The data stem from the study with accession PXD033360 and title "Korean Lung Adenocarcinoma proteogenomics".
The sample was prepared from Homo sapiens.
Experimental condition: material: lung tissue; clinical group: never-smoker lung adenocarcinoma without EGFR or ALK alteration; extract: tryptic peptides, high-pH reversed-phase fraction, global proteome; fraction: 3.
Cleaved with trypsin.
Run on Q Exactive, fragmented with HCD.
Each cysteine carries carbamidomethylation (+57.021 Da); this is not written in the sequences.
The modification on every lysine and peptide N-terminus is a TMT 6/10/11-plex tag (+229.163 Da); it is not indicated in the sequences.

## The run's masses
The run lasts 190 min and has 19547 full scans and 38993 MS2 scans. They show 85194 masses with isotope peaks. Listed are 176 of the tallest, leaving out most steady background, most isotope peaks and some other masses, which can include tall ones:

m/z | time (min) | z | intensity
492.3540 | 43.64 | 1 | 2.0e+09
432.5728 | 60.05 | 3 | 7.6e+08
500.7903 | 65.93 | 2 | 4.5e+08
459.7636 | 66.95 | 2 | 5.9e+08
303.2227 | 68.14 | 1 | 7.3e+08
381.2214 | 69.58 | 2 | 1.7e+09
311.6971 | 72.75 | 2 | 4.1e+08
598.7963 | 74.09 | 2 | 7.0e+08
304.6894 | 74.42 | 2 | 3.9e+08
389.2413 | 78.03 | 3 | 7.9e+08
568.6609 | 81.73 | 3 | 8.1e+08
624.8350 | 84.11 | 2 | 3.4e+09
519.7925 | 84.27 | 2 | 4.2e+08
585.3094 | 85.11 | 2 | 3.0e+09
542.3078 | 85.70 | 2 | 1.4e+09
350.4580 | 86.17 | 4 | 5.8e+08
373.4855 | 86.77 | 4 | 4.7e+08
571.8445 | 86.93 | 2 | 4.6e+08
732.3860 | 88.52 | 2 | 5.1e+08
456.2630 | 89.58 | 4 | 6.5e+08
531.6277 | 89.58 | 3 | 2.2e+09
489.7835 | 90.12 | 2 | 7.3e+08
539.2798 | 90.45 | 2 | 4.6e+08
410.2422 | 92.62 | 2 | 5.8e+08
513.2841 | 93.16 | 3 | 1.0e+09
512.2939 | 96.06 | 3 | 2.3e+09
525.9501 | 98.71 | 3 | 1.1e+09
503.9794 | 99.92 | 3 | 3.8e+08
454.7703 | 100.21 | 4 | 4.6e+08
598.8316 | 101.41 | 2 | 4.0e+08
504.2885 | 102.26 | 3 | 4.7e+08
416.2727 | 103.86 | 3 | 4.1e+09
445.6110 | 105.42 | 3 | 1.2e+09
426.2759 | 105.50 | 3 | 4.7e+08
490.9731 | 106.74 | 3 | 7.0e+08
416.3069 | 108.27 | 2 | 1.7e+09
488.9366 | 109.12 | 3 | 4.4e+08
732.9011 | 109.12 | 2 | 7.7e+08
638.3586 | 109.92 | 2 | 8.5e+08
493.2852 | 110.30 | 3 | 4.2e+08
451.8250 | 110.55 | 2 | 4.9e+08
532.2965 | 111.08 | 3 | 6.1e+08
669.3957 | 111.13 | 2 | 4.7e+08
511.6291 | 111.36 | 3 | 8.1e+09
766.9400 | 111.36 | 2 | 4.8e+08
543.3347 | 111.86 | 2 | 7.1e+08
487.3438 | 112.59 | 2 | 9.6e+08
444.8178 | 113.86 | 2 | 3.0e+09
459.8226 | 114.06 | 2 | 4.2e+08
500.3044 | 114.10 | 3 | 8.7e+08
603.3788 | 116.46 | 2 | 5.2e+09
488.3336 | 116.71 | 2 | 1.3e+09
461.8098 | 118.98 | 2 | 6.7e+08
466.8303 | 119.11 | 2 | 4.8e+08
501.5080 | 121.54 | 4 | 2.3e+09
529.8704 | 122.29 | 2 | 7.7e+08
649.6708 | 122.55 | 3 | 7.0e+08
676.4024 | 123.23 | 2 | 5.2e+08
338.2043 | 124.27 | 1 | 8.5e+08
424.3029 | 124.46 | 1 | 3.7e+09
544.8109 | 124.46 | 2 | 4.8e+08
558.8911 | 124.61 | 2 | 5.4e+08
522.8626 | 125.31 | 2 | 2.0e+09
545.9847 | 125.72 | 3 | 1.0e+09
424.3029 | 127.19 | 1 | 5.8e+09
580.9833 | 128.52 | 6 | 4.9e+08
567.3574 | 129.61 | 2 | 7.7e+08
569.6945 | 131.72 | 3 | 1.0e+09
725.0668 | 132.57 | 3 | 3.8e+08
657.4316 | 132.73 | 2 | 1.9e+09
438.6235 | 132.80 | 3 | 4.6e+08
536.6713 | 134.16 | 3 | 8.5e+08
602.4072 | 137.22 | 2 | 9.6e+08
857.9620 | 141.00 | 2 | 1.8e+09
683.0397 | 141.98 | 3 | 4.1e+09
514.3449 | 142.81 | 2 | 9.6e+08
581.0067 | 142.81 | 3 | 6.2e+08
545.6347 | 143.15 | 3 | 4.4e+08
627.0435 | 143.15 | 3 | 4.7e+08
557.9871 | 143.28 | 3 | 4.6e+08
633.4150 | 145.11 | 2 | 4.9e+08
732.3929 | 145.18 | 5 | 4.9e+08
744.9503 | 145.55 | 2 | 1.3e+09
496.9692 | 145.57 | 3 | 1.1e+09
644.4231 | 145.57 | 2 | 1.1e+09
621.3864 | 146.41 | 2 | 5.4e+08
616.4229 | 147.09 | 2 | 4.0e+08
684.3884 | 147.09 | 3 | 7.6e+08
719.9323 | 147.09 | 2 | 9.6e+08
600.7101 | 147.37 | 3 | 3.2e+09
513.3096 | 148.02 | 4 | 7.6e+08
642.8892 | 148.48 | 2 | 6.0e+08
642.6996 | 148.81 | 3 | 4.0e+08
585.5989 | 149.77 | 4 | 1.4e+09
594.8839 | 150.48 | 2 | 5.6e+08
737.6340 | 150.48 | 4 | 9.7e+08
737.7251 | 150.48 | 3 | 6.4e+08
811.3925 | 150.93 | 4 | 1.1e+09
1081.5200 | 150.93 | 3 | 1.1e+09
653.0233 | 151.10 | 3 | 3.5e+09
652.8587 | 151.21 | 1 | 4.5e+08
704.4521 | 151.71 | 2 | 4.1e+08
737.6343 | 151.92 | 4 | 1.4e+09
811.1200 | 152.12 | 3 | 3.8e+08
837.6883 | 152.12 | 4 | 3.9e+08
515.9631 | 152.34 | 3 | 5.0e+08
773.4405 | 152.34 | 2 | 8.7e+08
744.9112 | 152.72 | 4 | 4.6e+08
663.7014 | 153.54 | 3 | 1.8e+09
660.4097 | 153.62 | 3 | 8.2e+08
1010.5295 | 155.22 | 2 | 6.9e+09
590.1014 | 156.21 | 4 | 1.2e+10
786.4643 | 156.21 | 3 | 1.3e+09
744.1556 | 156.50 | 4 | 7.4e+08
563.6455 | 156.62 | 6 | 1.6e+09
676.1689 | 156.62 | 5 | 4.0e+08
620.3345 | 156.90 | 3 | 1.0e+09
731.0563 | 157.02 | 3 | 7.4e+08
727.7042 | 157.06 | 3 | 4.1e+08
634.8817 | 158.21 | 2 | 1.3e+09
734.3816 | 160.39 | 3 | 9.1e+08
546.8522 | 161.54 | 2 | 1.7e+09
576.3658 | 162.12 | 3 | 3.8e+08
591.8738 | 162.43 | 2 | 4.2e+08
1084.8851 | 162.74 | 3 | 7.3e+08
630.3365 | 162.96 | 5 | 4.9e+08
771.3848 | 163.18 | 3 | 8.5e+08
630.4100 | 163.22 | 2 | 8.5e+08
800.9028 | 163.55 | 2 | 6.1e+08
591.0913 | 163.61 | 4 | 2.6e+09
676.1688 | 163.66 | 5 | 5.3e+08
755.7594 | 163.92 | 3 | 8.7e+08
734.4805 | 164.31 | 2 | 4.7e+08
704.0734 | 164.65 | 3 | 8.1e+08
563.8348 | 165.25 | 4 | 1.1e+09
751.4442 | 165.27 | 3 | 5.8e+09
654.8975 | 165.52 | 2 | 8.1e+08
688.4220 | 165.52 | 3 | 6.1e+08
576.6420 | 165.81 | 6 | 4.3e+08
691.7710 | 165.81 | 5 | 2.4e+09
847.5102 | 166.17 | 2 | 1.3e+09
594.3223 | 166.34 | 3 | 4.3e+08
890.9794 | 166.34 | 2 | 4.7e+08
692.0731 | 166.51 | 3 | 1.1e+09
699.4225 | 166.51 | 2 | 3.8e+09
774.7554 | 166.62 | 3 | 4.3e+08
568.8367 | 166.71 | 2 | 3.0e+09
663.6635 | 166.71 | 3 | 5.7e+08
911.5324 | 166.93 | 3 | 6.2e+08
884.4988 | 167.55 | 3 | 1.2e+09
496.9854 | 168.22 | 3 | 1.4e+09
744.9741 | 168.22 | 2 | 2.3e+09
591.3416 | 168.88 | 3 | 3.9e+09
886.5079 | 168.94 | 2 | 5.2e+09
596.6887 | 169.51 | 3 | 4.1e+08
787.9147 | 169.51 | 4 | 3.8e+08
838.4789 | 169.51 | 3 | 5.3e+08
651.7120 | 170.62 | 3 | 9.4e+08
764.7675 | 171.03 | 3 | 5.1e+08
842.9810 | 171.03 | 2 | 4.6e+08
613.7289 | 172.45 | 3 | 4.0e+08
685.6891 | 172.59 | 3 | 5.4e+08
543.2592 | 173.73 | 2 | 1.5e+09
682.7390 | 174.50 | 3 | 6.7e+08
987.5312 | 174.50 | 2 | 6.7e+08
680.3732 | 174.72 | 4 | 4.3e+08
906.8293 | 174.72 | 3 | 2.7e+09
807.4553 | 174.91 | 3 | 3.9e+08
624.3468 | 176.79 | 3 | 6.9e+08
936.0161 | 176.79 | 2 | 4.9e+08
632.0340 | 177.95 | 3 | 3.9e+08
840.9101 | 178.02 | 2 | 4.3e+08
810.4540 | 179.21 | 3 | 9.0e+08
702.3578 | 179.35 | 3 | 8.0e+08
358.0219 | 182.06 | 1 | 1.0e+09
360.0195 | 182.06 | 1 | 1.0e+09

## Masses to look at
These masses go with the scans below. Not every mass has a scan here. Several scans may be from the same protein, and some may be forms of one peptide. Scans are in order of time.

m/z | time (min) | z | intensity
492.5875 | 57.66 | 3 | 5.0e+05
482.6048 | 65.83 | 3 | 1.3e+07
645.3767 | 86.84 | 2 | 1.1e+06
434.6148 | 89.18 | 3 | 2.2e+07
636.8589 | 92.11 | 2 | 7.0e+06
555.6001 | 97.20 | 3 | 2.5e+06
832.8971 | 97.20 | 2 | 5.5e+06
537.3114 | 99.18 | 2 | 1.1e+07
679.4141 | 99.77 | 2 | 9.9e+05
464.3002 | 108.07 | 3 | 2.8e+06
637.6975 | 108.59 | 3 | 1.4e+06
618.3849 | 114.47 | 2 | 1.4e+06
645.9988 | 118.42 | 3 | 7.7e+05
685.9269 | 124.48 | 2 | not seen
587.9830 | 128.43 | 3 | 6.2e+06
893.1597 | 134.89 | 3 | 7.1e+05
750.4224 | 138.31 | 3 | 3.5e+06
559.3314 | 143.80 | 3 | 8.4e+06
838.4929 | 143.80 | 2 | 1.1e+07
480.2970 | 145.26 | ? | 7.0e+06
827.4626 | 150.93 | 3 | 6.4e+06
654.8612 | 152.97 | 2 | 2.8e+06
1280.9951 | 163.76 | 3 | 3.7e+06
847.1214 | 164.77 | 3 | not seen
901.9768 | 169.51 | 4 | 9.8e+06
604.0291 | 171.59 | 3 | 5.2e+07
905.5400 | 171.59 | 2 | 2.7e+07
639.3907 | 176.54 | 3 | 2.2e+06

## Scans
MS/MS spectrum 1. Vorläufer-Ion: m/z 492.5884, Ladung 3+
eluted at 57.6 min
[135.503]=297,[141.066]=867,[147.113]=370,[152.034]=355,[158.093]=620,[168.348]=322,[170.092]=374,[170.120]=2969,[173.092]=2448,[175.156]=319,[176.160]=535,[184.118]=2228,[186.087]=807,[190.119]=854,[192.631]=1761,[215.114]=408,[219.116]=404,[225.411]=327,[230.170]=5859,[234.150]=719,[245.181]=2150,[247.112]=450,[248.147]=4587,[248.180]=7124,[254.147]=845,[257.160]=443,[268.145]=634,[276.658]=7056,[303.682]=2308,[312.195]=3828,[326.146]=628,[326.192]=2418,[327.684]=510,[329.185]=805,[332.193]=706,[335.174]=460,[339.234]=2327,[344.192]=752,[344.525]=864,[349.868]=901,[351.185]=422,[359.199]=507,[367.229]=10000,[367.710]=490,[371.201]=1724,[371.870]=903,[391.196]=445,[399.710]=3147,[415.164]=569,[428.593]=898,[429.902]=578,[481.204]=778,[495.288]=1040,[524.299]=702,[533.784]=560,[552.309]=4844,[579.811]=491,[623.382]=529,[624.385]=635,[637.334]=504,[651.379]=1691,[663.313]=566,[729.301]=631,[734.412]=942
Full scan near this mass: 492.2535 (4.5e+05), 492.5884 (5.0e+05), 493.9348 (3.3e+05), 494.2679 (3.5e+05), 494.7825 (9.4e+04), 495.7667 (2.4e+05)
Explained peaks: none
Match: not identified

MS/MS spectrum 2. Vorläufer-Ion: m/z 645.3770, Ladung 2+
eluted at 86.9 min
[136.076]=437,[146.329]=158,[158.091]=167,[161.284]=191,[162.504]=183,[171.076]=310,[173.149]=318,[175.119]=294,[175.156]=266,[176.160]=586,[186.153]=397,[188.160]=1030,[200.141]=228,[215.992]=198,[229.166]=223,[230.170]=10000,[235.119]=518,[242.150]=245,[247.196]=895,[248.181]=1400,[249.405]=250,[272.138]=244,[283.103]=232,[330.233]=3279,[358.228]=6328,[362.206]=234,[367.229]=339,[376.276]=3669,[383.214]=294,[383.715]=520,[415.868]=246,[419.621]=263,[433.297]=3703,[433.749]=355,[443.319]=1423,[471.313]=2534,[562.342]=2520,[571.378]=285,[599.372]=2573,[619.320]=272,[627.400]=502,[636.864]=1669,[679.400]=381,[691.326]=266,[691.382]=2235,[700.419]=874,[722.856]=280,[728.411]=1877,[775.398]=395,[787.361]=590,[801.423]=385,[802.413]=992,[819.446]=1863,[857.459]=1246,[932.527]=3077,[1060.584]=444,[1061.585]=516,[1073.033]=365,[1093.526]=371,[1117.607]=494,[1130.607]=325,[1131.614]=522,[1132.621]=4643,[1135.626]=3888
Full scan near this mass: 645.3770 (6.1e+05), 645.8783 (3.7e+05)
Explained peaks: [(376.276, "y1"), (433.297, "y2"), (562.342, "y3"), (691.382, "y4"), (819.446, "y5"), (932.527, "y6"), (358.228, "b1"), (471.313, "b2"), (599.372, "b3"), (728.411, "b4"), (857.459, "b5"), (801.423, "y5-H2O"), (802.413, "y5-NH3"), (330.233, "a1"), (443.319, "a2"), (571.378, "a3"), (700.419, "a4"), (636.864, "precursor-NH3++"), (242.150, "int. LQ"), (230.170, "intact tag")]
Match: QLQEEGK
Confidence in the match: 0.99
Protein: Copper-transporting ATPase 1 (ATP7A, Q04656) (or a close relative)

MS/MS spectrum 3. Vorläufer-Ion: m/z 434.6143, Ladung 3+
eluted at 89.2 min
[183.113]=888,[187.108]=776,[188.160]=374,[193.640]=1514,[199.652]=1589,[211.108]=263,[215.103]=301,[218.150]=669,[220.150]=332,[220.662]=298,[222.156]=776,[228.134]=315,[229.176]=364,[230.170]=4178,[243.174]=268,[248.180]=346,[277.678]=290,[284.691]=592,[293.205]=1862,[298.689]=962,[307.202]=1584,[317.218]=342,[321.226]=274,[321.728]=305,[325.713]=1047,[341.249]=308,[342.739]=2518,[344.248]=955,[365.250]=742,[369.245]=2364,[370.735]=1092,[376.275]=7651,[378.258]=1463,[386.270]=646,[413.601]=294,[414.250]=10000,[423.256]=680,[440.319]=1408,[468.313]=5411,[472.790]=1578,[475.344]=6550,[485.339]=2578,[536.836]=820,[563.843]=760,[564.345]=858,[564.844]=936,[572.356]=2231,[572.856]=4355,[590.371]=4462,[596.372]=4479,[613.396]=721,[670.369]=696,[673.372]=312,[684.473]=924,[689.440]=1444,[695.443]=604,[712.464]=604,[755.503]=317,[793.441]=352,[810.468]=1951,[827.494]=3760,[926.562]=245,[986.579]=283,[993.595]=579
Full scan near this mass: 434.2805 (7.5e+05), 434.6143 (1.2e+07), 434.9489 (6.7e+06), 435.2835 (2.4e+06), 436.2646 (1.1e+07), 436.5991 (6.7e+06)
Explained peaks: [(376.275, "y1"), (475.344, "y2"), (590.371, "y3"), (689.440, "y4"), (386.270, "b1"), (193.640, "b1++"), (485.339, "b2"), (243.174, "b2++"), (613.396, "b3"), (307.202, "b3++"), (712.464, "b4"), (827.494, "b5"), (414.250, "b5++"), (926.562, "b6"), (572.356, "y3-H2O"), (468.313, "b2-NH3"), (596.372, "b3-NH3"), (298.689, "b3-NH3++"), (695.443, "b4-NH3"), (810.468, "b5-NH3"), (684.473, "a4"), (187.108, "int. VD-CO"), (215.103, "int. VD"), (228.134, "int. VQ"), (230.170, "intact tag")]
Match: RVQVDVK
Confidence in the match: 0.99
Protein: Transcription intermediary factor 1-beta (TRIM28, Q13263)

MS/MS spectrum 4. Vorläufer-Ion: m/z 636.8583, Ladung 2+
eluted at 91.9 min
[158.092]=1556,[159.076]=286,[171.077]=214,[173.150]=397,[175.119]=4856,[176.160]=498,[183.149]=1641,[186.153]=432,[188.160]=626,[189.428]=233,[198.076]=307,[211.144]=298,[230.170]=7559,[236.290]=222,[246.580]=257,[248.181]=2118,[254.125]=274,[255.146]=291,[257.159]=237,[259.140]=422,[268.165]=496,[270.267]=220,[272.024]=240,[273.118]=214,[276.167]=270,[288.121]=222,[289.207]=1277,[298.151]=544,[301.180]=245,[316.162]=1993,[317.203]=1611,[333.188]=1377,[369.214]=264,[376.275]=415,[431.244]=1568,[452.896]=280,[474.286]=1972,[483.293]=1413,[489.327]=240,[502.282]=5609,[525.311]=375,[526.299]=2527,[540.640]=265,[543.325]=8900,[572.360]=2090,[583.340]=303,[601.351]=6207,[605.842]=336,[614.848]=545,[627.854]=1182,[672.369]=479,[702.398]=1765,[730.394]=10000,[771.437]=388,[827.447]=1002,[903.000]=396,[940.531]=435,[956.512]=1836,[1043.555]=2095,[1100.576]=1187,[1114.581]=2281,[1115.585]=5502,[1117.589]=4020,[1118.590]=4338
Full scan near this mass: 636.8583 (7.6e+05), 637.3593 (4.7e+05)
Explained peaks: [(175.119, "y1"), (276.167, "y2"), (333.188, "y3"), (543.325, "y5"), (672.369, "y6"), (771.437, "y7"), (956.512, "y10"), (317.203, "b1"), (431.244, "b3"), (502.282, "b4"), (601.351, "b5"), (730.394, "b6"), (827.447, "b7"), (940.531, "b8"), (158.092, "y1-NH3"), (259.140, "y2-NH3"), (316.162, "y3-NH3"), (525.311, "y5-H2O"), (526.299, "y5-NH3"), (583.340, "b5-H2O"), (289.207, "a1"), (474.286, "a4"), (702.398, "a6"), (627.854, "precursor-H2O++"), (159.076, "int. GT"), (183.149, "int. PL-CO"), (211.144, "int. PL"), (268.165, "int. PLG"), (369.214, "int. PLGT"), (230.170, "intact tag")]
Match: SGGAVEPLGTR
Confidence in the match: 0.99
Protein: Zinc finger protein ZPR1 (ZPR1, O75312)

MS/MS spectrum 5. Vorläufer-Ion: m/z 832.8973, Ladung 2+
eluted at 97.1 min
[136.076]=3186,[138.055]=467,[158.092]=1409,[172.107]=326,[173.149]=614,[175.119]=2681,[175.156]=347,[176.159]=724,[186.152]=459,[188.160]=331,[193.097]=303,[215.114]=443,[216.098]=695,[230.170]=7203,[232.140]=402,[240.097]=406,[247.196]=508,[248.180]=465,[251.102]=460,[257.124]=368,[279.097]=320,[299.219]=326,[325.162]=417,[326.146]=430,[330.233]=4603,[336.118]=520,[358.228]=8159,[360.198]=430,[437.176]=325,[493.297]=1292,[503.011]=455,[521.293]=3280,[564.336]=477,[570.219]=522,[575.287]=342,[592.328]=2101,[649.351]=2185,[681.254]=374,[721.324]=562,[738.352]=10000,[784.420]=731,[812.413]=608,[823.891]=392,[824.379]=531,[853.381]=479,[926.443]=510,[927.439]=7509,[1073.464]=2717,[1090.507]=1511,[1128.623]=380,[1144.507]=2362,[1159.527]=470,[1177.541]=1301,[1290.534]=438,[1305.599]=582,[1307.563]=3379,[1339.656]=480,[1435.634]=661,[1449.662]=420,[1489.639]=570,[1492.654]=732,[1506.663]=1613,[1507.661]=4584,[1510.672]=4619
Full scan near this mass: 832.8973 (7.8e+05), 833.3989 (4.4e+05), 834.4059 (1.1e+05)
Explained peaks: [(175.119, "y1"), (232.140, "y2"), (360.198, "y3"), (575.287, "y5"), (738.352, "y6"), (853.381, "y7"), (1073.464, "y9"), (1144.507, "y10"), (1307.563, "y11"), (358.228, "b1"), (521.293, "b2"), (592.328, "b3"), (649.351, "b4"), (812.413, "b5"), (927.439, "b6"), (1090.507, "b7"), (1177.541, "b8"), (1305.599, "b9"), (158.092, "y1-NH3"), (215.114, "y2-NH3"), (721.324, "y6-NH3"), (1290.534, "y11-NH3"), (1159.527, "b8-H2O"), (330.233, "a1"), (493.297, "a2"), (564.336, "a3"), (784.420, "a5"), (823.891, "precursor-H2O++"), (824.379, "precursor-NH3++"), (216.098, "int. SQ"), (251.102, "int. YS"), (257.124, "int. QQ"), (279.097, "int. YD"), (336.118, "int. GYD"), (136.076, "imm. Y"), (230.170, "intact tag")]
Match: QYAGYDYSQQGR
Confidence in the match: 0.99
Protein: Protein YIPF5 (YIPF5, Q969M3)

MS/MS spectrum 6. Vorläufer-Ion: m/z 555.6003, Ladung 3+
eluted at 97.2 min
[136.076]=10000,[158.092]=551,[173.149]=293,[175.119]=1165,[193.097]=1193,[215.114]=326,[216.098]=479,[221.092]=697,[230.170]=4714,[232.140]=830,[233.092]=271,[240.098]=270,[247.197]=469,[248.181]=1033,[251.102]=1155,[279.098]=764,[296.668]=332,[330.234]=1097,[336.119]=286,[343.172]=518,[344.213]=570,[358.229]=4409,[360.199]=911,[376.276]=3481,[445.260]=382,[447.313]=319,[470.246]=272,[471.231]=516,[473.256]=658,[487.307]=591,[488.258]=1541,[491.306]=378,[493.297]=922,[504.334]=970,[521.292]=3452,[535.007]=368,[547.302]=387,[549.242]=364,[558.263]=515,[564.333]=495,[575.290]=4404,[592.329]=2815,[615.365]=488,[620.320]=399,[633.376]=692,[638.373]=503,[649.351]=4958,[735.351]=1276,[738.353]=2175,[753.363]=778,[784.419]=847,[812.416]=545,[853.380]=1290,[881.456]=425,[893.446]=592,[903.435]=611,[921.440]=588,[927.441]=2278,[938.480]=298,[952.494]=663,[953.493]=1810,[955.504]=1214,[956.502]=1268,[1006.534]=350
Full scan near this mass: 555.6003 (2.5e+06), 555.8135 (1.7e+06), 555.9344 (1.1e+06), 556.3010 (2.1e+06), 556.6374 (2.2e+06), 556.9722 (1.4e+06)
The same neutral mass as scan 5, in a different charge state and at about the same time. Shared peaks include scan 5's b5, b6, y1, y2, y3, y5, y6 and y7.
Explained peaks: [(175.119, "y1"), (232.140, "y2"), (360.199, "y3"), (488.258, "y4"), (575.290, "y5"), (738.353, "y6"), (853.380, "y7"), (358.229, "b1"), (521.292, "b2"), (592.329, "b3"), (649.351, "b4"), (812.416, "b5"), (927.441, "b6"), (158.092, "y1-NH3"), (215.114, "y2-NH3"), (343.172, "y3-NH3"), (470.246, "y4-H2O"), (471.231, "y4-NH3"), (558.263, "y5-NH3"), (330.234, "a1"), (493.297, "a2"), (564.333, "a3"), (784.419, "a5"), (193.097, "int. GY-CO"), (216.098, "int. SQ"), (221.092, "int. GY"), (233.092, "int. YS-H2O"), (251.102, "int. YS"), (279.098, "int. YD"), (336.119, "int. GYD"), (136.076, "imm. Y"), (230.170, "intact tag")]
Match: QYAGYDYSQQGR
Confidence in the match: 0.99
Protein: Protein YIPF5 (YIPF5, Q969M3)

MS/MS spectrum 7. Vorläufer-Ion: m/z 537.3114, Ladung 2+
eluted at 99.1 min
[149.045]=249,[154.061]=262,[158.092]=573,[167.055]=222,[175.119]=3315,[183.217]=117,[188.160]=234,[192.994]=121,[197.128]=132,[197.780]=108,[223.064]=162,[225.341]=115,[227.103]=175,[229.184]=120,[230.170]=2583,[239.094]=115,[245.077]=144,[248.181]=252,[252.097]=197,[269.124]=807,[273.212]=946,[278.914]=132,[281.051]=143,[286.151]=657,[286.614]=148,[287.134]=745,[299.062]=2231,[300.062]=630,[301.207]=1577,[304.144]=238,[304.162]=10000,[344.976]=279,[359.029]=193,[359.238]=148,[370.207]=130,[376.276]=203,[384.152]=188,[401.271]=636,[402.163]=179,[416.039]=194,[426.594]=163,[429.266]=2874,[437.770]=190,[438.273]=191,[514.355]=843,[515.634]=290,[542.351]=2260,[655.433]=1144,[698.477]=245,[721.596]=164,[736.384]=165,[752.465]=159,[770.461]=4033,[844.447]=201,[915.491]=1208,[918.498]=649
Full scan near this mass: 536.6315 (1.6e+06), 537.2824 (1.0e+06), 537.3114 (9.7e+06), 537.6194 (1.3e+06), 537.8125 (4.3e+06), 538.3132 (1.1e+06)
Explained peaks: [(175.119, "y1"), (304.162, "y2"), (301.207, "b1"), (429.266, "b2"), (542.351, "b3"), (655.433, "b4"), (770.461, "b5"), (158.092, "y1-NH3"), (286.151, "y2-H2O"), (287.134, "y2-NH3"), (402.163, "y3-NH3"), (273.212, "a1"), (401.271, "a2"), (514.355, "a3"), (245.077, "int. DE"), (230.170, "intact tag")]
Match: AQLIDER
Confidence in the match: 0.90
Competing matches: AQILDER (0.05)
Leucine and isoleucine cannot be told apart here.
Protein: Spectrin alpha chain, erythrocytic 1 (SPTA1, P02549) (or a close relative)

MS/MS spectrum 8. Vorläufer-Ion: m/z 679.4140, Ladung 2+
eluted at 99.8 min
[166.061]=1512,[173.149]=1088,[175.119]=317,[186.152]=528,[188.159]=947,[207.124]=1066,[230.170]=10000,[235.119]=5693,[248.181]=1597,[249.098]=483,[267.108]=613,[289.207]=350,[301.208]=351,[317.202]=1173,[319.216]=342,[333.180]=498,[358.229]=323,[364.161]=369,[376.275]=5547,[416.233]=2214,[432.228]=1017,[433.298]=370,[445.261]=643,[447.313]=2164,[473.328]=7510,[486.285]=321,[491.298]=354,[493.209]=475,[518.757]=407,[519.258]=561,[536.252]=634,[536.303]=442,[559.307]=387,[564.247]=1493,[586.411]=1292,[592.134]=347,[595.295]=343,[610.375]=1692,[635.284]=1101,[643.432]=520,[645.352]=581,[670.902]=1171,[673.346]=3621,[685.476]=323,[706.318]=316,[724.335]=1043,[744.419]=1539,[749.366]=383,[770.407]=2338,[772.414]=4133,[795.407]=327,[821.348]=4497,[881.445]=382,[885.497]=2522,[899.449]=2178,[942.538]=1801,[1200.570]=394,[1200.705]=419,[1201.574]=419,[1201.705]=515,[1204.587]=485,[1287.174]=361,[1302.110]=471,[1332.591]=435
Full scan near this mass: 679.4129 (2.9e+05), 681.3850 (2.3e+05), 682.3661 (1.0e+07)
Explained peaks: [(376.275, "y1"), (473.328, "y2"), (586.411, "y3"), (685.476, "y4"), (317.202, "b1"), (445.261, "b2"), (559.307, "b3"), (673.346, "b4"), (772.414, "b5"), (885.497, "b6"), (289.207, "a1"), (645.352, "a4"), (744.419, "a5"), (670.902, "precursor-NH3++"), (230.170, "intact tag")]
Match: SQNNVLPK
Confidence in the match: 0.99
Protein: Probable helicase senataxin (SETX, Q7Z333)

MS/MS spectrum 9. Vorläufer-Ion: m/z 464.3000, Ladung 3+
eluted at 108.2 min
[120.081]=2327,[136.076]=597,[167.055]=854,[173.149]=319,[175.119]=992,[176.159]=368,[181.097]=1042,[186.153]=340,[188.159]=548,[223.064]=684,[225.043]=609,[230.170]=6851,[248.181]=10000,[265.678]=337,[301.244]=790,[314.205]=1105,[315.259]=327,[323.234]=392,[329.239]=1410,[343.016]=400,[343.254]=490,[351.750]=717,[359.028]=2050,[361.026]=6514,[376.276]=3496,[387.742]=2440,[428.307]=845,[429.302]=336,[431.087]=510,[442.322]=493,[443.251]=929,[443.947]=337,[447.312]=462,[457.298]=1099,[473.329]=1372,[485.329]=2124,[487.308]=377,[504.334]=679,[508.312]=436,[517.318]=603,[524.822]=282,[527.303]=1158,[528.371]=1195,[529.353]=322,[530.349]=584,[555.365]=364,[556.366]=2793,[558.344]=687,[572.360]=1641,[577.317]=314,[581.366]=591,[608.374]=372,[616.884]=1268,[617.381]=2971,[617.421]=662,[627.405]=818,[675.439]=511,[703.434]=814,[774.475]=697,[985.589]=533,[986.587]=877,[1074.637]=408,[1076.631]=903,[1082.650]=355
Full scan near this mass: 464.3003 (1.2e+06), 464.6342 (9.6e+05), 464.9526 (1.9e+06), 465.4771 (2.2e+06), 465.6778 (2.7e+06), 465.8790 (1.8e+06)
Explained peaks: [(376.276, "y1"), (504.334, "y2"), (617.421, "y3"), (524.822, "y6++"), (343.254, "b1"), (627.405, "b3"), (314.205, "b3++"), (774.475, "b4"), (387.742, "b4++"), (508.312, "b6++"), (487.308, "y2-NH3"), (315.259, "a1"), (120.081, "imm. F"), (230.170, "intact tag")]
Match: LRQFLQK
Confidence in the match: 0.90
Protein: Somatostatin (SST, P61278)

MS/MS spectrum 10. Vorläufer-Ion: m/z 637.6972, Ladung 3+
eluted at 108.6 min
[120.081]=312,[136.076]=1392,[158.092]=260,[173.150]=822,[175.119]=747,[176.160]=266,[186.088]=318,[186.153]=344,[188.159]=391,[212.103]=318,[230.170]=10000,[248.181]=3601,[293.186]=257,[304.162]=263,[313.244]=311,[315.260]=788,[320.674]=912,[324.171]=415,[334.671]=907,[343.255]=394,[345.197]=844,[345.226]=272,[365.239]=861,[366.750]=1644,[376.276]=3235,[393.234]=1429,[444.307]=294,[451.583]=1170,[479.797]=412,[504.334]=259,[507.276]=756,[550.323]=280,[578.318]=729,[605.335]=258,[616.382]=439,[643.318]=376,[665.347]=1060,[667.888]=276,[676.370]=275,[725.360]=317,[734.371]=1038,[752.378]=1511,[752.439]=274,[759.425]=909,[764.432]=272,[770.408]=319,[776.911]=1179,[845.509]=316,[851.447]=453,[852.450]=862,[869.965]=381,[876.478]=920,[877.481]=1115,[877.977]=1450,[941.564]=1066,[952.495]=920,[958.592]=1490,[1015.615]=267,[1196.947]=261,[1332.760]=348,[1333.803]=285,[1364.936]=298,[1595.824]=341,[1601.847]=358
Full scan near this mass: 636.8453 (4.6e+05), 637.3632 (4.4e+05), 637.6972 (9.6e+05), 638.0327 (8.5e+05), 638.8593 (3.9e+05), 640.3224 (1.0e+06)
Explained peaks: [(376.276, "y1"), (366.750, "y4++"), (958.592, "y6"), (479.797, "y6++"), (1332.760, "y10"), (759.425, "y12++"), (393.234, "b1"), (507.276, "b2"), (578.318, "b3"), (665.347, "b4"), (752.378, "b5"), (851.447, "b6"), (952.495, "b7"), (941.564, "y6-NH3"), (734.371, "b5-H2O"), (365.239, "a1"), (550.323, "a3"), (136.076, "imm. Y"), (230.170, "intact tag"), (852.450, "b6 M+1")]
Match: YNASSVTPESLRK as its M+1 isotope
Confidence in the match: 0.99
Protein: Copper-transporting ATPase 1 (ATP7A, Q04656)

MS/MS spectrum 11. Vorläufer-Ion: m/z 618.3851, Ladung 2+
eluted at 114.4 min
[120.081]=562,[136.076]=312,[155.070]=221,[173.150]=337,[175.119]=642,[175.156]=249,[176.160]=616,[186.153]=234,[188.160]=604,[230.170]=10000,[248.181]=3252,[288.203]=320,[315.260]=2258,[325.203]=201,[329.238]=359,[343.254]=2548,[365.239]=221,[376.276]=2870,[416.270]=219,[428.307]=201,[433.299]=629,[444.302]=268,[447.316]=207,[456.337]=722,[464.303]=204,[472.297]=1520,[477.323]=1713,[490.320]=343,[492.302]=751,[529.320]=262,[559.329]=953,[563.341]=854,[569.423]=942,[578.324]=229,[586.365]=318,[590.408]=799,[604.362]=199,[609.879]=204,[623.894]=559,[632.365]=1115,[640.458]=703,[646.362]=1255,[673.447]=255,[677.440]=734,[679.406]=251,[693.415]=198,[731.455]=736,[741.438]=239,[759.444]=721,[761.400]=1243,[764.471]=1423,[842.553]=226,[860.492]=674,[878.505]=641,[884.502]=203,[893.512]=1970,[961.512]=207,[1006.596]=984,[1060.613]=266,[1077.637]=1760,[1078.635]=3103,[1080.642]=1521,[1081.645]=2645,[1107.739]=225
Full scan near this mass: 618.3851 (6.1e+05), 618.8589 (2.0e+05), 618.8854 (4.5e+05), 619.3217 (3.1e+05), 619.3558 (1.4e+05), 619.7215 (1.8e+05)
Explained peaks: [(376.276, "y1"), (477.323, "y2"), (590.408, "y3"), (677.440, "y4"), (764.471, "y5"), (893.512, "y6"), (343.254, "b1"), (472.297, "b2"), (559.329, "b3"), (646.362, "b4"), (759.444, "b5"), (860.492, "b6"), (741.438, "b5-H2O"), (315.260, "a1"), (444.302, "a2"), (230.170, "intact tag")]
Match: IESSLTK
Confidence in the match: 0.99
Protein: Copper-transporting ATPase 1 (ATP7A, Q04656)

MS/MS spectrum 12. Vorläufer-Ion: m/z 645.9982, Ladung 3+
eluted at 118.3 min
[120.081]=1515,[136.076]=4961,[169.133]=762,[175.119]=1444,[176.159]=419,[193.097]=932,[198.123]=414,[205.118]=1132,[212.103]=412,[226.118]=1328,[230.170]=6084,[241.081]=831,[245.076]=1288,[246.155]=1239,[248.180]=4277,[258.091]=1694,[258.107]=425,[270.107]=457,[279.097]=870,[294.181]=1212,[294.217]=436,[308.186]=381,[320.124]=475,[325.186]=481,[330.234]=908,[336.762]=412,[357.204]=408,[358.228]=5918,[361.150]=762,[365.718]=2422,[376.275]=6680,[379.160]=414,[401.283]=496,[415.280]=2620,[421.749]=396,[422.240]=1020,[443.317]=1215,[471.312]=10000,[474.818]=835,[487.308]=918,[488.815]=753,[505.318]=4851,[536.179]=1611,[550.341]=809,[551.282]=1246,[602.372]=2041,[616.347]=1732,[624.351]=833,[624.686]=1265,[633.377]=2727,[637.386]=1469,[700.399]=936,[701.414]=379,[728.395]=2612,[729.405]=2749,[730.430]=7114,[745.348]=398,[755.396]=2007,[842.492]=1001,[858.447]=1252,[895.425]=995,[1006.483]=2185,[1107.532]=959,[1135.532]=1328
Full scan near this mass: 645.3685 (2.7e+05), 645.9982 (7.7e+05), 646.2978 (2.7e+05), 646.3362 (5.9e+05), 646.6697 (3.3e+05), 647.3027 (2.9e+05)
Explained peaks: [(376.275, "y1"), (505.318, "y2"), (633.377, "y3"), (730.430, "y4"), (365.718, "y4++"), (358.228, "b1"), (471.312, "b2"), (728.395, "b4"), (1006.483, "b6"), (1135.532, "b7"), (487.308, "y2-H2O"), (616.347, "y3-NH3"), (308.186, "y3-H2O++"), (357.204, "y4-NH3++"), (330.234, "a1"), (443.317, "a2"), (700.399, "a4"), (1107.532, "a7"), (198.123, "int. PQ-CO"), (226.118, "int. PQ"), (245.076, "int. DE"), (258.091, "int. PC"), (258.107, "int. QE"), (279.097, "int. YD"), (536.179, "int. PCYD"), (136.076, "imm. Y"), (230.170, "intact tag")]
Match: QLPCYDEAPQEK
Confidence in the match: 0.99
Protein: Maestro heat-like repeat-containing protein family member 1 (MROH1, Q8NDA8)

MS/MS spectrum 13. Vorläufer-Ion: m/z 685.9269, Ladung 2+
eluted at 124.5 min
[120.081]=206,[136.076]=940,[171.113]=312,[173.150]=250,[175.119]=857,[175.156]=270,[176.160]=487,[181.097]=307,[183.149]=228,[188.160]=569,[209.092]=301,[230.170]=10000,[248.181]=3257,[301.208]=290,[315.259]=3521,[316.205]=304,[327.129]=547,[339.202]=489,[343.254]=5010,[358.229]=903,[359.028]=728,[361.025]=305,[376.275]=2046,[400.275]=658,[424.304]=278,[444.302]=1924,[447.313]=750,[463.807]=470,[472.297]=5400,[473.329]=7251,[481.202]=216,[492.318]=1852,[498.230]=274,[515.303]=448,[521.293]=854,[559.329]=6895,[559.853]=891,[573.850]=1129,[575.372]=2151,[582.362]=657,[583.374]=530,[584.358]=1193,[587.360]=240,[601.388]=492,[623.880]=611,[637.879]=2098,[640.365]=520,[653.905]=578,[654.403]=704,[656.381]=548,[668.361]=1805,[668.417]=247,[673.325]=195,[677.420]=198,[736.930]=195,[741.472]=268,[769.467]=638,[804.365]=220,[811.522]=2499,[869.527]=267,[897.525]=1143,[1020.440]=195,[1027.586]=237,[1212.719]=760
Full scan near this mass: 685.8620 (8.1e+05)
Explained peaks: [(376.275, "y1"), (473.329, "y2"), (601.388, "y3"), (811.522, "y5"), (343.254, "b1"), (444.302, "b2"), (559.329, "b3"), (656.381, "b4"), (769.467, "b5"), (897.525, "b6"), (583.374, "y3-H2O"), (584.358, "y3-NH3"), (315.259, "a1"), (741.472, "a5"), (869.527, "a6"), (339.202, "int. PIQ"), (230.170, "intact tag")]
Match: ITDPIQPK as its M+1 isotope
Confidence in the match: 0.99
Protein: Anoctamin-1 (ANO1, Q5XXA6)

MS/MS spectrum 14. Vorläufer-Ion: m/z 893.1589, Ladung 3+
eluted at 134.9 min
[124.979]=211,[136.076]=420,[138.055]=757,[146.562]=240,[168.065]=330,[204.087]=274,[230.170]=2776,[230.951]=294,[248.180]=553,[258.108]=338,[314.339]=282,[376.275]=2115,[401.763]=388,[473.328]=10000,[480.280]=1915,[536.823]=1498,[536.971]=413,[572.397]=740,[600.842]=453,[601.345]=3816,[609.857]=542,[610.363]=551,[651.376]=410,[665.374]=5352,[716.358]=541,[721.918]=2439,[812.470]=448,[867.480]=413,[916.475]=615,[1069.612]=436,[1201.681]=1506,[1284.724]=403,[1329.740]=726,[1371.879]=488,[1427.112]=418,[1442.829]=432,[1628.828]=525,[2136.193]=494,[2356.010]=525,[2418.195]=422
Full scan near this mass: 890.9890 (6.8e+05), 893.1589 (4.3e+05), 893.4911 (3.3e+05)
Explained peaks: [(376.275, "y1"), (473.328, "y2"), (572.397, "y3"), (480.280, "b4++"), (536.823, "b5++"), (1201.681, "b6"), (601.345, "b6++"), (1329.740, "b7"), (665.374, "b7++"), (1442.829, "b8"), (721.918, "b8++"), (867.480, "b10++"), (812.470, "y5-NH3"), (916.475, "b11-NH3++"), (258.108, "int. EQ"), (136.076, "imm. Y"), (230.170, "intact tag")]
Match: KNEELEQLYQDQEVPK
Confidence in the match: 0.99
Protein: Pyridoxine-5'-phosphate oxidase (PNPO, Q9NVS9)

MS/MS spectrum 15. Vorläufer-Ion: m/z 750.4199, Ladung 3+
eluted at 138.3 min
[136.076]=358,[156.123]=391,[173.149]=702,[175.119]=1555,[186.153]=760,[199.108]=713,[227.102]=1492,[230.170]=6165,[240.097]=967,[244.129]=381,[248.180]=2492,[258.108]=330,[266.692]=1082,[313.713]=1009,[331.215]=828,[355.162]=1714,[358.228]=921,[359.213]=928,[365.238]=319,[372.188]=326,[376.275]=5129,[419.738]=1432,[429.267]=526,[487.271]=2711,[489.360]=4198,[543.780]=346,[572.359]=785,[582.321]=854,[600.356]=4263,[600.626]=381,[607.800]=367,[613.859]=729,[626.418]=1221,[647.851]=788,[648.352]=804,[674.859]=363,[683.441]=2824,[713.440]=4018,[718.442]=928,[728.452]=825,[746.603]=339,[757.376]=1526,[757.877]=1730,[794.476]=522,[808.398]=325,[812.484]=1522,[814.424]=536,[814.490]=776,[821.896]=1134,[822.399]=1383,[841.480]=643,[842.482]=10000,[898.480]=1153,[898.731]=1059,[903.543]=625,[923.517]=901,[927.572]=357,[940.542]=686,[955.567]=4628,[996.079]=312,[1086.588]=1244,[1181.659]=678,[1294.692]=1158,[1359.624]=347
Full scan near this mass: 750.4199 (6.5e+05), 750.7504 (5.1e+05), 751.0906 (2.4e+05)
Explained peaks: [(376.275, "y1"), (489.360, "y2"), (626.418, "y3"), (313.713, "y3++"), (683.441, "y4"), (812.484, "y5"), (940.542, "y6"), (1294.692, "y9"), (647.851, "y9++"), (359.213, "b1"), (487.271, "b2"), (600.356, "b3"), (713.440, "b4"), (842.482, "b5"), (955.567, "b6"), (1181.659, "b8"), (794.476, "y5-H2O"), (923.517, "y6-NH3"), (331.215, "a1"), (572.359, "a3"), (814.490, "a5"), (927.572, "a6"), (199.108, "int. PE-CO"), (227.102, "int. PE"), (240.097, "int. EQ-H2O"), (258.108, "int. EQ"), (355.162, "int. PEQ"), (230.170, "intact tag"), (648.352, "y9++ M+1")]
Match: EQLLELPEQQEGHLK
Confidence in the match: 0.99
Protein: Involucrin (IVL, P07476)

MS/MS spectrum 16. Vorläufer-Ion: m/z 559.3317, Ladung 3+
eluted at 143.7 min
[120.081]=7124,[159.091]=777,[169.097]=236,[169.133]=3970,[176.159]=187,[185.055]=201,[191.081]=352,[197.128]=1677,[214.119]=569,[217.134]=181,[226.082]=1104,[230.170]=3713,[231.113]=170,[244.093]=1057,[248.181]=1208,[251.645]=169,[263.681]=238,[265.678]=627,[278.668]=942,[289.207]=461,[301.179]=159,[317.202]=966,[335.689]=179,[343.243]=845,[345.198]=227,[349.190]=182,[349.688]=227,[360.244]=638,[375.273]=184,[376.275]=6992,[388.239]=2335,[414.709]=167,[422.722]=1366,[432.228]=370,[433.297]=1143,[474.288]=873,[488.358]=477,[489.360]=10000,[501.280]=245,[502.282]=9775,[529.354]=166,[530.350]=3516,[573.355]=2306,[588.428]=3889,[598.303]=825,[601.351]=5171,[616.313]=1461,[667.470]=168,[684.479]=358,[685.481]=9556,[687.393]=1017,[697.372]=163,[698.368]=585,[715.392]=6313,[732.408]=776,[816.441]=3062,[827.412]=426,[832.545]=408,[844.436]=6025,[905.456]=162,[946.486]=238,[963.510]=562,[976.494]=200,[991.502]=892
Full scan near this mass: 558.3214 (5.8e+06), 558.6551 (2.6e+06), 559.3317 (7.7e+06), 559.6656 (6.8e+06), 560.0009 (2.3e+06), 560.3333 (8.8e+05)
Explained peaks: [(376.275, "y1"), (489.360, "y2"), (588.428, "y3"), (685.481, "y4"), (343.243, "y4++"), (832.545, "y5"), (317.202, "b1"), (388.239, "b2"), (502.282, "b3"), (601.351, "b4"), (715.392, "b5"), (844.436, "b6"), (991.502, "b7"), (667.470, "y4-H2O"), (698.368, "b5-NH3"), (827.412, "b6-NH3"), (289.207, "a1"), (360.244, "a2"), (474.288, "a3"), (573.355, "a4"), (816.441, "a6"), (963.510, "a7"), (169.133, "int. PV-CO"), (197.128, "int. PV"), (214.119, "int. NV"), (226.082, "int. NE-H2O"), (244.093, "int. NE"), (120.081, "imm. F"), (230.170, "intact tag")]
Match: SANVNEFPVLK
Confidence in the match: 0.99
Protein: Exportin-2 (CSE1L, P55060)

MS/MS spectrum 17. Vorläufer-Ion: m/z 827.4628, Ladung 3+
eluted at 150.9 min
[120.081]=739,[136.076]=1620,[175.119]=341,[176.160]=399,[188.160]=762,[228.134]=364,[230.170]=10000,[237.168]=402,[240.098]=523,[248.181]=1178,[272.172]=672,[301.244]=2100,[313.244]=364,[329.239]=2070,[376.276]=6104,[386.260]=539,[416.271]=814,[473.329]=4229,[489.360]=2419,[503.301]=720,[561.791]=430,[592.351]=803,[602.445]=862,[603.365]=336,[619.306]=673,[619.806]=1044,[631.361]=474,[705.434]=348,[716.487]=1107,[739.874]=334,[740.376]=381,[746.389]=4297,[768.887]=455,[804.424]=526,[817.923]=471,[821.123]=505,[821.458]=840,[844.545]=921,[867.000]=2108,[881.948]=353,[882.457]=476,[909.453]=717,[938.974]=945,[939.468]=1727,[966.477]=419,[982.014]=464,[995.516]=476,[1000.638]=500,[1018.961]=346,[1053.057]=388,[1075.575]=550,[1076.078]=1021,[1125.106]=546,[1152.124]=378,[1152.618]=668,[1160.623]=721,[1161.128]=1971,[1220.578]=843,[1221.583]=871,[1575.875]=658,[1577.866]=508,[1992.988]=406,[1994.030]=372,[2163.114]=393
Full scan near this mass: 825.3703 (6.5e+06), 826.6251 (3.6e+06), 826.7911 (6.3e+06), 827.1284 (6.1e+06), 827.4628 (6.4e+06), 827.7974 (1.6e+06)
Explained peaks: [(376.276, "y1"), (489.360, "y2"), (602.445, "y3"), (716.487, "y4"), (844.545, "y5"), (1000.638, "y7"), (867.000, "y13++"), (1075.575, "y17++"), (329.239, "b1"), (416.271, "b2"), (503.301, "b3"), (631.361, "b4"), (746.389, "b5"), (909.453, "b6"), (966.477, "b7"), (561.791, "b8++"), (619.306, "b9++"), (739.874, "b11++"), (817.923, "b13++"), (881.948, "b14++"), (938.974, "b15++"), (995.516, "b16++"), (1220.578, "b9-NH3"), (301.244, "a1"), (603.365, "a4"), (821.123, "precursor-NH3+++"), (228.134, "int. VQ"), (136.076, "imm. Y"), (230.170, "intact tag"), (619.806, "b9++ M+1"), (740.376, "b11++ M+1"), (821.458, "precursor-NH3+++ M+1"), (882.457, "b14++ M+1"), (939.468, "b15++ M+1"), (1076.078, "y17++ M+1"), (1221.583, "b9-NH3 M+1")]
Match: VSSQDYGRDLQGVQNLLK as its M+2 isotope
Confidence in the match: 0.99
Protein: Spectrin alpha chain, erythrocytic 1 (SPTA1, P02549)

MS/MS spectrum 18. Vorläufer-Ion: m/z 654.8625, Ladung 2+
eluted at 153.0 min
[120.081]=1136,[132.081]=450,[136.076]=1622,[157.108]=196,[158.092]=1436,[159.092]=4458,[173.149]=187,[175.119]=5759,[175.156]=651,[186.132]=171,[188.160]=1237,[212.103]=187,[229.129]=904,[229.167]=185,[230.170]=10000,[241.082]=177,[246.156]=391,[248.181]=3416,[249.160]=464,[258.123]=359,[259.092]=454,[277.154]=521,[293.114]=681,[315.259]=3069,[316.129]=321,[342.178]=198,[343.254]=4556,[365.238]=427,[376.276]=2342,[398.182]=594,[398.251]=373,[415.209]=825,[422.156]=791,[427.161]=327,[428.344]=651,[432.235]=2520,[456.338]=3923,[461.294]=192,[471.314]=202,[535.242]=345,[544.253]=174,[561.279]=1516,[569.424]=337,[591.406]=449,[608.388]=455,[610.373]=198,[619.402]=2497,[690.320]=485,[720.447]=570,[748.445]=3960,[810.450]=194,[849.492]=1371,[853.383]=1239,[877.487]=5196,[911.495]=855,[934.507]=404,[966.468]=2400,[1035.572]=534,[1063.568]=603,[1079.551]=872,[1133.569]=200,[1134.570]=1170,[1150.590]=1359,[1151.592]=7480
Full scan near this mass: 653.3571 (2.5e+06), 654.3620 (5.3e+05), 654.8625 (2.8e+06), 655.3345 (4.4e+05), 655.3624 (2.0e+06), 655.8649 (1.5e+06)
Explained peaks: [(175.119, "y1"), (246.156, "y2"), (432.235, "y3"), (561.279, "y4"), (690.320, "y5"), (853.383, "y6"), (966.468, "y7"), (343.254, "b1"), (456.338, "b2"), (619.402, "b3"), (748.445, "b4"), (877.487, "b5"), (1063.568, "b6"), (157.108, "y1-H2O"), (158.092, "y1-NH3"), (229.129, "y2-NH3"), (415.209, "y3-NH3"), (544.253, "y4-NH3"), (315.259, "a1"), (428.344, "a2"), (591.406, "a3"), (720.447, "a4"), (849.492, "a5"), (1035.572, "a6"), (241.082, "int. EE-H2O"), (249.160, "int. LY-CO"), (258.123, "int. WA"), (259.092, "int. EE"), (277.154, "int. LY"), (293.114, "int. YE"), (316.129, "int. EW"), (422.156, "int. YEE"), (535.242, "int. LYEE"), (136.076, "imm. Y"), (159.092, "imm. W"), (230.170, "intact tag")]
Match: LLYEEWAR
Confidence in the match: 0.99
Protein: Anoctamin-1 (ANO1, Q5XXA6)

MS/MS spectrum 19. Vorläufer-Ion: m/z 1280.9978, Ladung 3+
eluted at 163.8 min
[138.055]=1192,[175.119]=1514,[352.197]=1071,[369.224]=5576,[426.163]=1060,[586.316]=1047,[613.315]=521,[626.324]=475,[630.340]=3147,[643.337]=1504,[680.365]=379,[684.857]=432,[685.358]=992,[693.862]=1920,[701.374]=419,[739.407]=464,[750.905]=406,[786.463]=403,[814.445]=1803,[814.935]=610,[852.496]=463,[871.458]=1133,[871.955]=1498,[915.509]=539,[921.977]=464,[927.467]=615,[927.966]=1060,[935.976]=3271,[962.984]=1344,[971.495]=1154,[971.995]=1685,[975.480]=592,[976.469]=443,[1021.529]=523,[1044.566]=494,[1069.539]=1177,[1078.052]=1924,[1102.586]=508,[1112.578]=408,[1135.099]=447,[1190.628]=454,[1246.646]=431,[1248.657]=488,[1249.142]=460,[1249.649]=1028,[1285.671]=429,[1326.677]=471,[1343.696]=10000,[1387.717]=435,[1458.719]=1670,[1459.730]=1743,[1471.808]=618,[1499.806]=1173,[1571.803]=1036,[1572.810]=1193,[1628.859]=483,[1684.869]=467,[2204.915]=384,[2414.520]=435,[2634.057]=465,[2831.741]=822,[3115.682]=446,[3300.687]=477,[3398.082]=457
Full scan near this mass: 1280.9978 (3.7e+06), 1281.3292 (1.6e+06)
Explained peaks: none
Match: unassigned

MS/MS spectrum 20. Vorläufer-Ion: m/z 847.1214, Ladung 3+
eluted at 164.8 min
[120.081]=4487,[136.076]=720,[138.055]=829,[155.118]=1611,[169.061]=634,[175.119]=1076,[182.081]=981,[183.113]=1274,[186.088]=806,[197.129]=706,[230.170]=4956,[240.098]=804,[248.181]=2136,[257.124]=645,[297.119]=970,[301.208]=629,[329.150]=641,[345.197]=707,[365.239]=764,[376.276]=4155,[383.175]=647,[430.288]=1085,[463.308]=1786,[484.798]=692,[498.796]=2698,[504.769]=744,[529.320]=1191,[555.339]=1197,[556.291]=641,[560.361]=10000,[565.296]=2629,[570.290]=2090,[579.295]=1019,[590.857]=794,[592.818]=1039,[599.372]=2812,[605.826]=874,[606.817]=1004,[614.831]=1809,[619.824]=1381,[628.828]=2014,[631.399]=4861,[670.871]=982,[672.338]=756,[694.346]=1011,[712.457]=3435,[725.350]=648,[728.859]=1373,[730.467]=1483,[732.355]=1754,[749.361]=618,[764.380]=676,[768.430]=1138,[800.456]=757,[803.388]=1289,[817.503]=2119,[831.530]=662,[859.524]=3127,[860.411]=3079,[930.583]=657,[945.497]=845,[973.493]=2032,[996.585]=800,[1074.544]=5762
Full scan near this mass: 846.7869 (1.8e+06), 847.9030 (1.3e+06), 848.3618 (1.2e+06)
Explained peaks: [(376.276, "y1"), (463.308, "y2"), (560.361, "y3"), (631.399, "y4"), (730.467, "y5"), (817.503, "y6"), (930.583, "y7"), (345.197, "b1"), (732.355, "b4"), (803.388, "b5"), (860.411, "b6"), (973.493, "b7"), (712.457, "y5-H2O"), (945.497, "a7"), (230.170, "intact tag")]
Match: DSWNAGIM[Oxidation]TVMSALSVAPSK
Confidence in the match: 0.50
Competing matches: DSWNAGIMTVM[Oxidation]SALSVAPSK (0.40)
Positional isomers that this scan does not fully resolve.
Protein: MICOS complex subunit MIC13 (MICOS13, Q5XKP0)

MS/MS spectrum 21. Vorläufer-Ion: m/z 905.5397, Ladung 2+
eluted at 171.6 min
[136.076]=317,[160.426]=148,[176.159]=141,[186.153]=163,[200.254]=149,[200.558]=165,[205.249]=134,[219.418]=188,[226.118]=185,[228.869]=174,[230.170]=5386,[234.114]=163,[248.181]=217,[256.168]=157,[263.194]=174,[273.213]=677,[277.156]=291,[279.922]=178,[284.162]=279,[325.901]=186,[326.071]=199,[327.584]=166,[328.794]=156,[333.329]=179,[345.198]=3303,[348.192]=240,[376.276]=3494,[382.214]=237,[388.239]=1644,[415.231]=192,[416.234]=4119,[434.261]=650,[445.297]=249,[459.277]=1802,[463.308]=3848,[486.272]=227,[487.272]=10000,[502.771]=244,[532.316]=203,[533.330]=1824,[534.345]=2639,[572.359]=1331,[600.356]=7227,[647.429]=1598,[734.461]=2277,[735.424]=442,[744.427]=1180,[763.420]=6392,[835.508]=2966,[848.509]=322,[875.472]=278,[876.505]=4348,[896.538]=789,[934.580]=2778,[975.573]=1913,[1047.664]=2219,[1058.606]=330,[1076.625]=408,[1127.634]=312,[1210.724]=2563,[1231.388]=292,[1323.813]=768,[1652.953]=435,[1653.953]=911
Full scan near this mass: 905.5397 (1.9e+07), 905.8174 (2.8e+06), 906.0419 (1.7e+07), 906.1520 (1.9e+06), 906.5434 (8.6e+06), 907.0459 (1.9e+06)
Explained peaks: [(376.276, "y1"), (463.308, "y2"), (534.345, "y3"), (647.429, "y4"), (734.461, "y5"), (835.508, "y6"), (934.580, "y7"), (1047.664, "y8"), (1210.724, "y9"), (1323.813, "y10"), (345.198, "b1"), (416.234, "b2"), (487.272, "b3"), (600.356, "b4"), (763.420, "b5"), (876.505, "b6"), (975.573, "b7"), (1076.625, "b8"), (445.297, "y2-H2O"), (1058.606, "b8-H2O"), (388.239, "a2"), (459.277, "a3"), (572.359, "a4"), (735.424, "a5"), (848.509, "a6"), (896.538, "precursor-H2O++"), (256.168, "int. AAI"), (277.156, "int. IY"), (348.192, "int. AIY"), (136.076, "imm. Y"), (230.170, "intact tag")]
Match: DAAIYLVTSLASK
Confidence in the match: 0.99
Protein: Exportin-2 (CSE1L, P55060)

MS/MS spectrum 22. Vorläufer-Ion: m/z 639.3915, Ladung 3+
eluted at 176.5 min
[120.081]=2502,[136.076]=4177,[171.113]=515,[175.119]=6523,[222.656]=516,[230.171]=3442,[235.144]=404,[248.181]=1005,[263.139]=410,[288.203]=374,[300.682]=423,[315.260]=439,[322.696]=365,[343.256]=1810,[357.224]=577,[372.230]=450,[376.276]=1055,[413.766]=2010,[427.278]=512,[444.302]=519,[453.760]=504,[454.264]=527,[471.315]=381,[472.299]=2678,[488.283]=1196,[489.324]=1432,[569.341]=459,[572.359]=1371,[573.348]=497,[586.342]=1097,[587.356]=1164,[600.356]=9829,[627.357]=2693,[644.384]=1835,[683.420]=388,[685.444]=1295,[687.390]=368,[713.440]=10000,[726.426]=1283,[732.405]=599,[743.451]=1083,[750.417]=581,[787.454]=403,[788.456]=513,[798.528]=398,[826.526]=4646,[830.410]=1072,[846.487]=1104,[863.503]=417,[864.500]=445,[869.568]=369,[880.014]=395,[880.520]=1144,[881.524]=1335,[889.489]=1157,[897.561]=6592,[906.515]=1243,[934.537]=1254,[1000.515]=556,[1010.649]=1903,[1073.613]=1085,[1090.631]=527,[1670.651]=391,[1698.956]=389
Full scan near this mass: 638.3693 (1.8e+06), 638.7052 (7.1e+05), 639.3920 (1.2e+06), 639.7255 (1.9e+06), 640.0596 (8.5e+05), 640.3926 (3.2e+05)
Explained peaks: [(175.119, "y1"), (444.302, "y3"), (222.656, "y3++"), (573.348, "y4"), (644.384, "y5"), (322.696, "y5++"), (743.451, "y6"), (372.230, "y6++"), (906.515, "y7"), (453.760, "y7++"), (1090.631, "y9"), (787.454, "y13++"), (343.256, "b1"), (472.299, "b2"), (600.356, "b3"), (713.440, "b4"), (826.526, "b5"), (897.561, "b6"), (1010.649, "b7"), (427.278, "y3-NH3"), (627.357, "y5-NH3"), (726.426, "y6-NH3"), (889.489, "y7-NH3"), (1073.613, "y9-NH3"), (315.260, "a1"), (572.359, "a3"), (685.444, "a4"), (798.528, "a5"), (869.568, "a6"), (171.113, "int. VA"), (235.144, "int. YV-CO"), (263.139, "int. YV"), (136.076, "imm. Y"), (230.171, "intact tag"), (454.264, "y7++ M+1")]
Match: LEQLLALYVAEIRR
Confidence in the match: 0.99
Protein: Death domain-associated protein 6 (DAXX, Q9UER7)

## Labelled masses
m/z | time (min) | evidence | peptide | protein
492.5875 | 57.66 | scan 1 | unknown | -
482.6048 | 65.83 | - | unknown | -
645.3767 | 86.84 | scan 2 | QLQEEGK | ATP7A (or a close relative)
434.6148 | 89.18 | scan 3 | RVQVDVK | TRIM28
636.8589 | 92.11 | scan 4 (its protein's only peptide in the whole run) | SGGAVEPLGTR | ZPR1 (rests on one peptide)
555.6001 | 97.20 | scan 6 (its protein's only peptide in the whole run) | QYAGYDYSQQGR | YIPF5 (rests on one peptide)
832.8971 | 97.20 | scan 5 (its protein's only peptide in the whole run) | QYAGYDYSQQGR | YIPF5 (rests on one peptide)
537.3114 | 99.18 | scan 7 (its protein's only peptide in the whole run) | AQLIDER | SPTA1 (or a close relative) (rests on one peptide)
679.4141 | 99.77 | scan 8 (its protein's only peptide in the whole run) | SQNNVLPK | SETX (rests on one peptide)
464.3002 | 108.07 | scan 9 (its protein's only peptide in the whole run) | LRQFLQK | SST (rests on one peptide)
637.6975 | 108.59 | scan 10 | YNASSVTPESLRK as its M+1 isotope | ATP7A
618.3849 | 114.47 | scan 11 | IESSLTK | ATP7A
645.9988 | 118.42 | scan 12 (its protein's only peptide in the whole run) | QLPCYDEAPQEK | MROH1 (rests on one peptide)
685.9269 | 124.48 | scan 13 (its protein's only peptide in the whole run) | ITDPIQPK as its M+1 isotope | ANO1 (rests on one peptide)
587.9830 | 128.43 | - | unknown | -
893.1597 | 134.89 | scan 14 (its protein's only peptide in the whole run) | KNEELEQLYQDQEVPK | PNPO (rests on one peptide)
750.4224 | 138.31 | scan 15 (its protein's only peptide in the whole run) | EQLLELPEQQEGHLK | IVL (rests on one peptide)
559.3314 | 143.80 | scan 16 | SANVNEFPVLK | CSE1L
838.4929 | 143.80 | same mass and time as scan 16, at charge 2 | SANVNEFPVLK | CSE1L
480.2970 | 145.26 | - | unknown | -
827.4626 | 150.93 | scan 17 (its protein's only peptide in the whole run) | VSSQDYGRDLQGVQNLLK as its M+2 isotope | SPTA1 (rests on one peptide)
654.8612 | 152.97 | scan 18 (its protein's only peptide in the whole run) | LLYEEWAR | ANO1 (rests on one peptide)
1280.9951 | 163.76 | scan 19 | unknown | -
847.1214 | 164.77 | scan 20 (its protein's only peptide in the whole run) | DSWNAGIM[Oxidation]TVMSALSVAPSK (site uncertain) | MICOS13 (rests on one peptide)
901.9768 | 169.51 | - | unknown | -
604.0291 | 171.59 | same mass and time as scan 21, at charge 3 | DAAIYLVTSLASK | CSE1L
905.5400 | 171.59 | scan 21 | DAAIYLVTSLASK | CSE1L
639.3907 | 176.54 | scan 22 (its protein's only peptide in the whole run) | LEQLLALYVAEIRR | DAXX (rests on one peptide)

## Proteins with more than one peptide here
- Scans 2, 10 and 11: 3 peptides of Copper-transporting ATPase 1 (ATP7A, Q04656). These scans cover residues 321-333, 582-588 and 1288-1294 of its 1500 residues. 1 of the peptides could also come from a close relative.
- Scans 7 and 17: 2 peptides of Spectrin alpha chain, erythrocytic 1 (SPTA1, P02549). These scans cover residues 1487-1493 and 1736-1753 of its 2419 residues. 1 of the peptides could also come from a close relative.
- Scans 13 and 18: 2 peptides of Anoctamin-1 (ANO1, Q5XXA6). These scans cover residues 201-208 and 300-307 of its 986 residues.
- Scans 16 and 21: 2 peptides of Exportin-2 (CSE1L, P55060). These scans cover residues 428-440 and 471-481 of its 971 residues.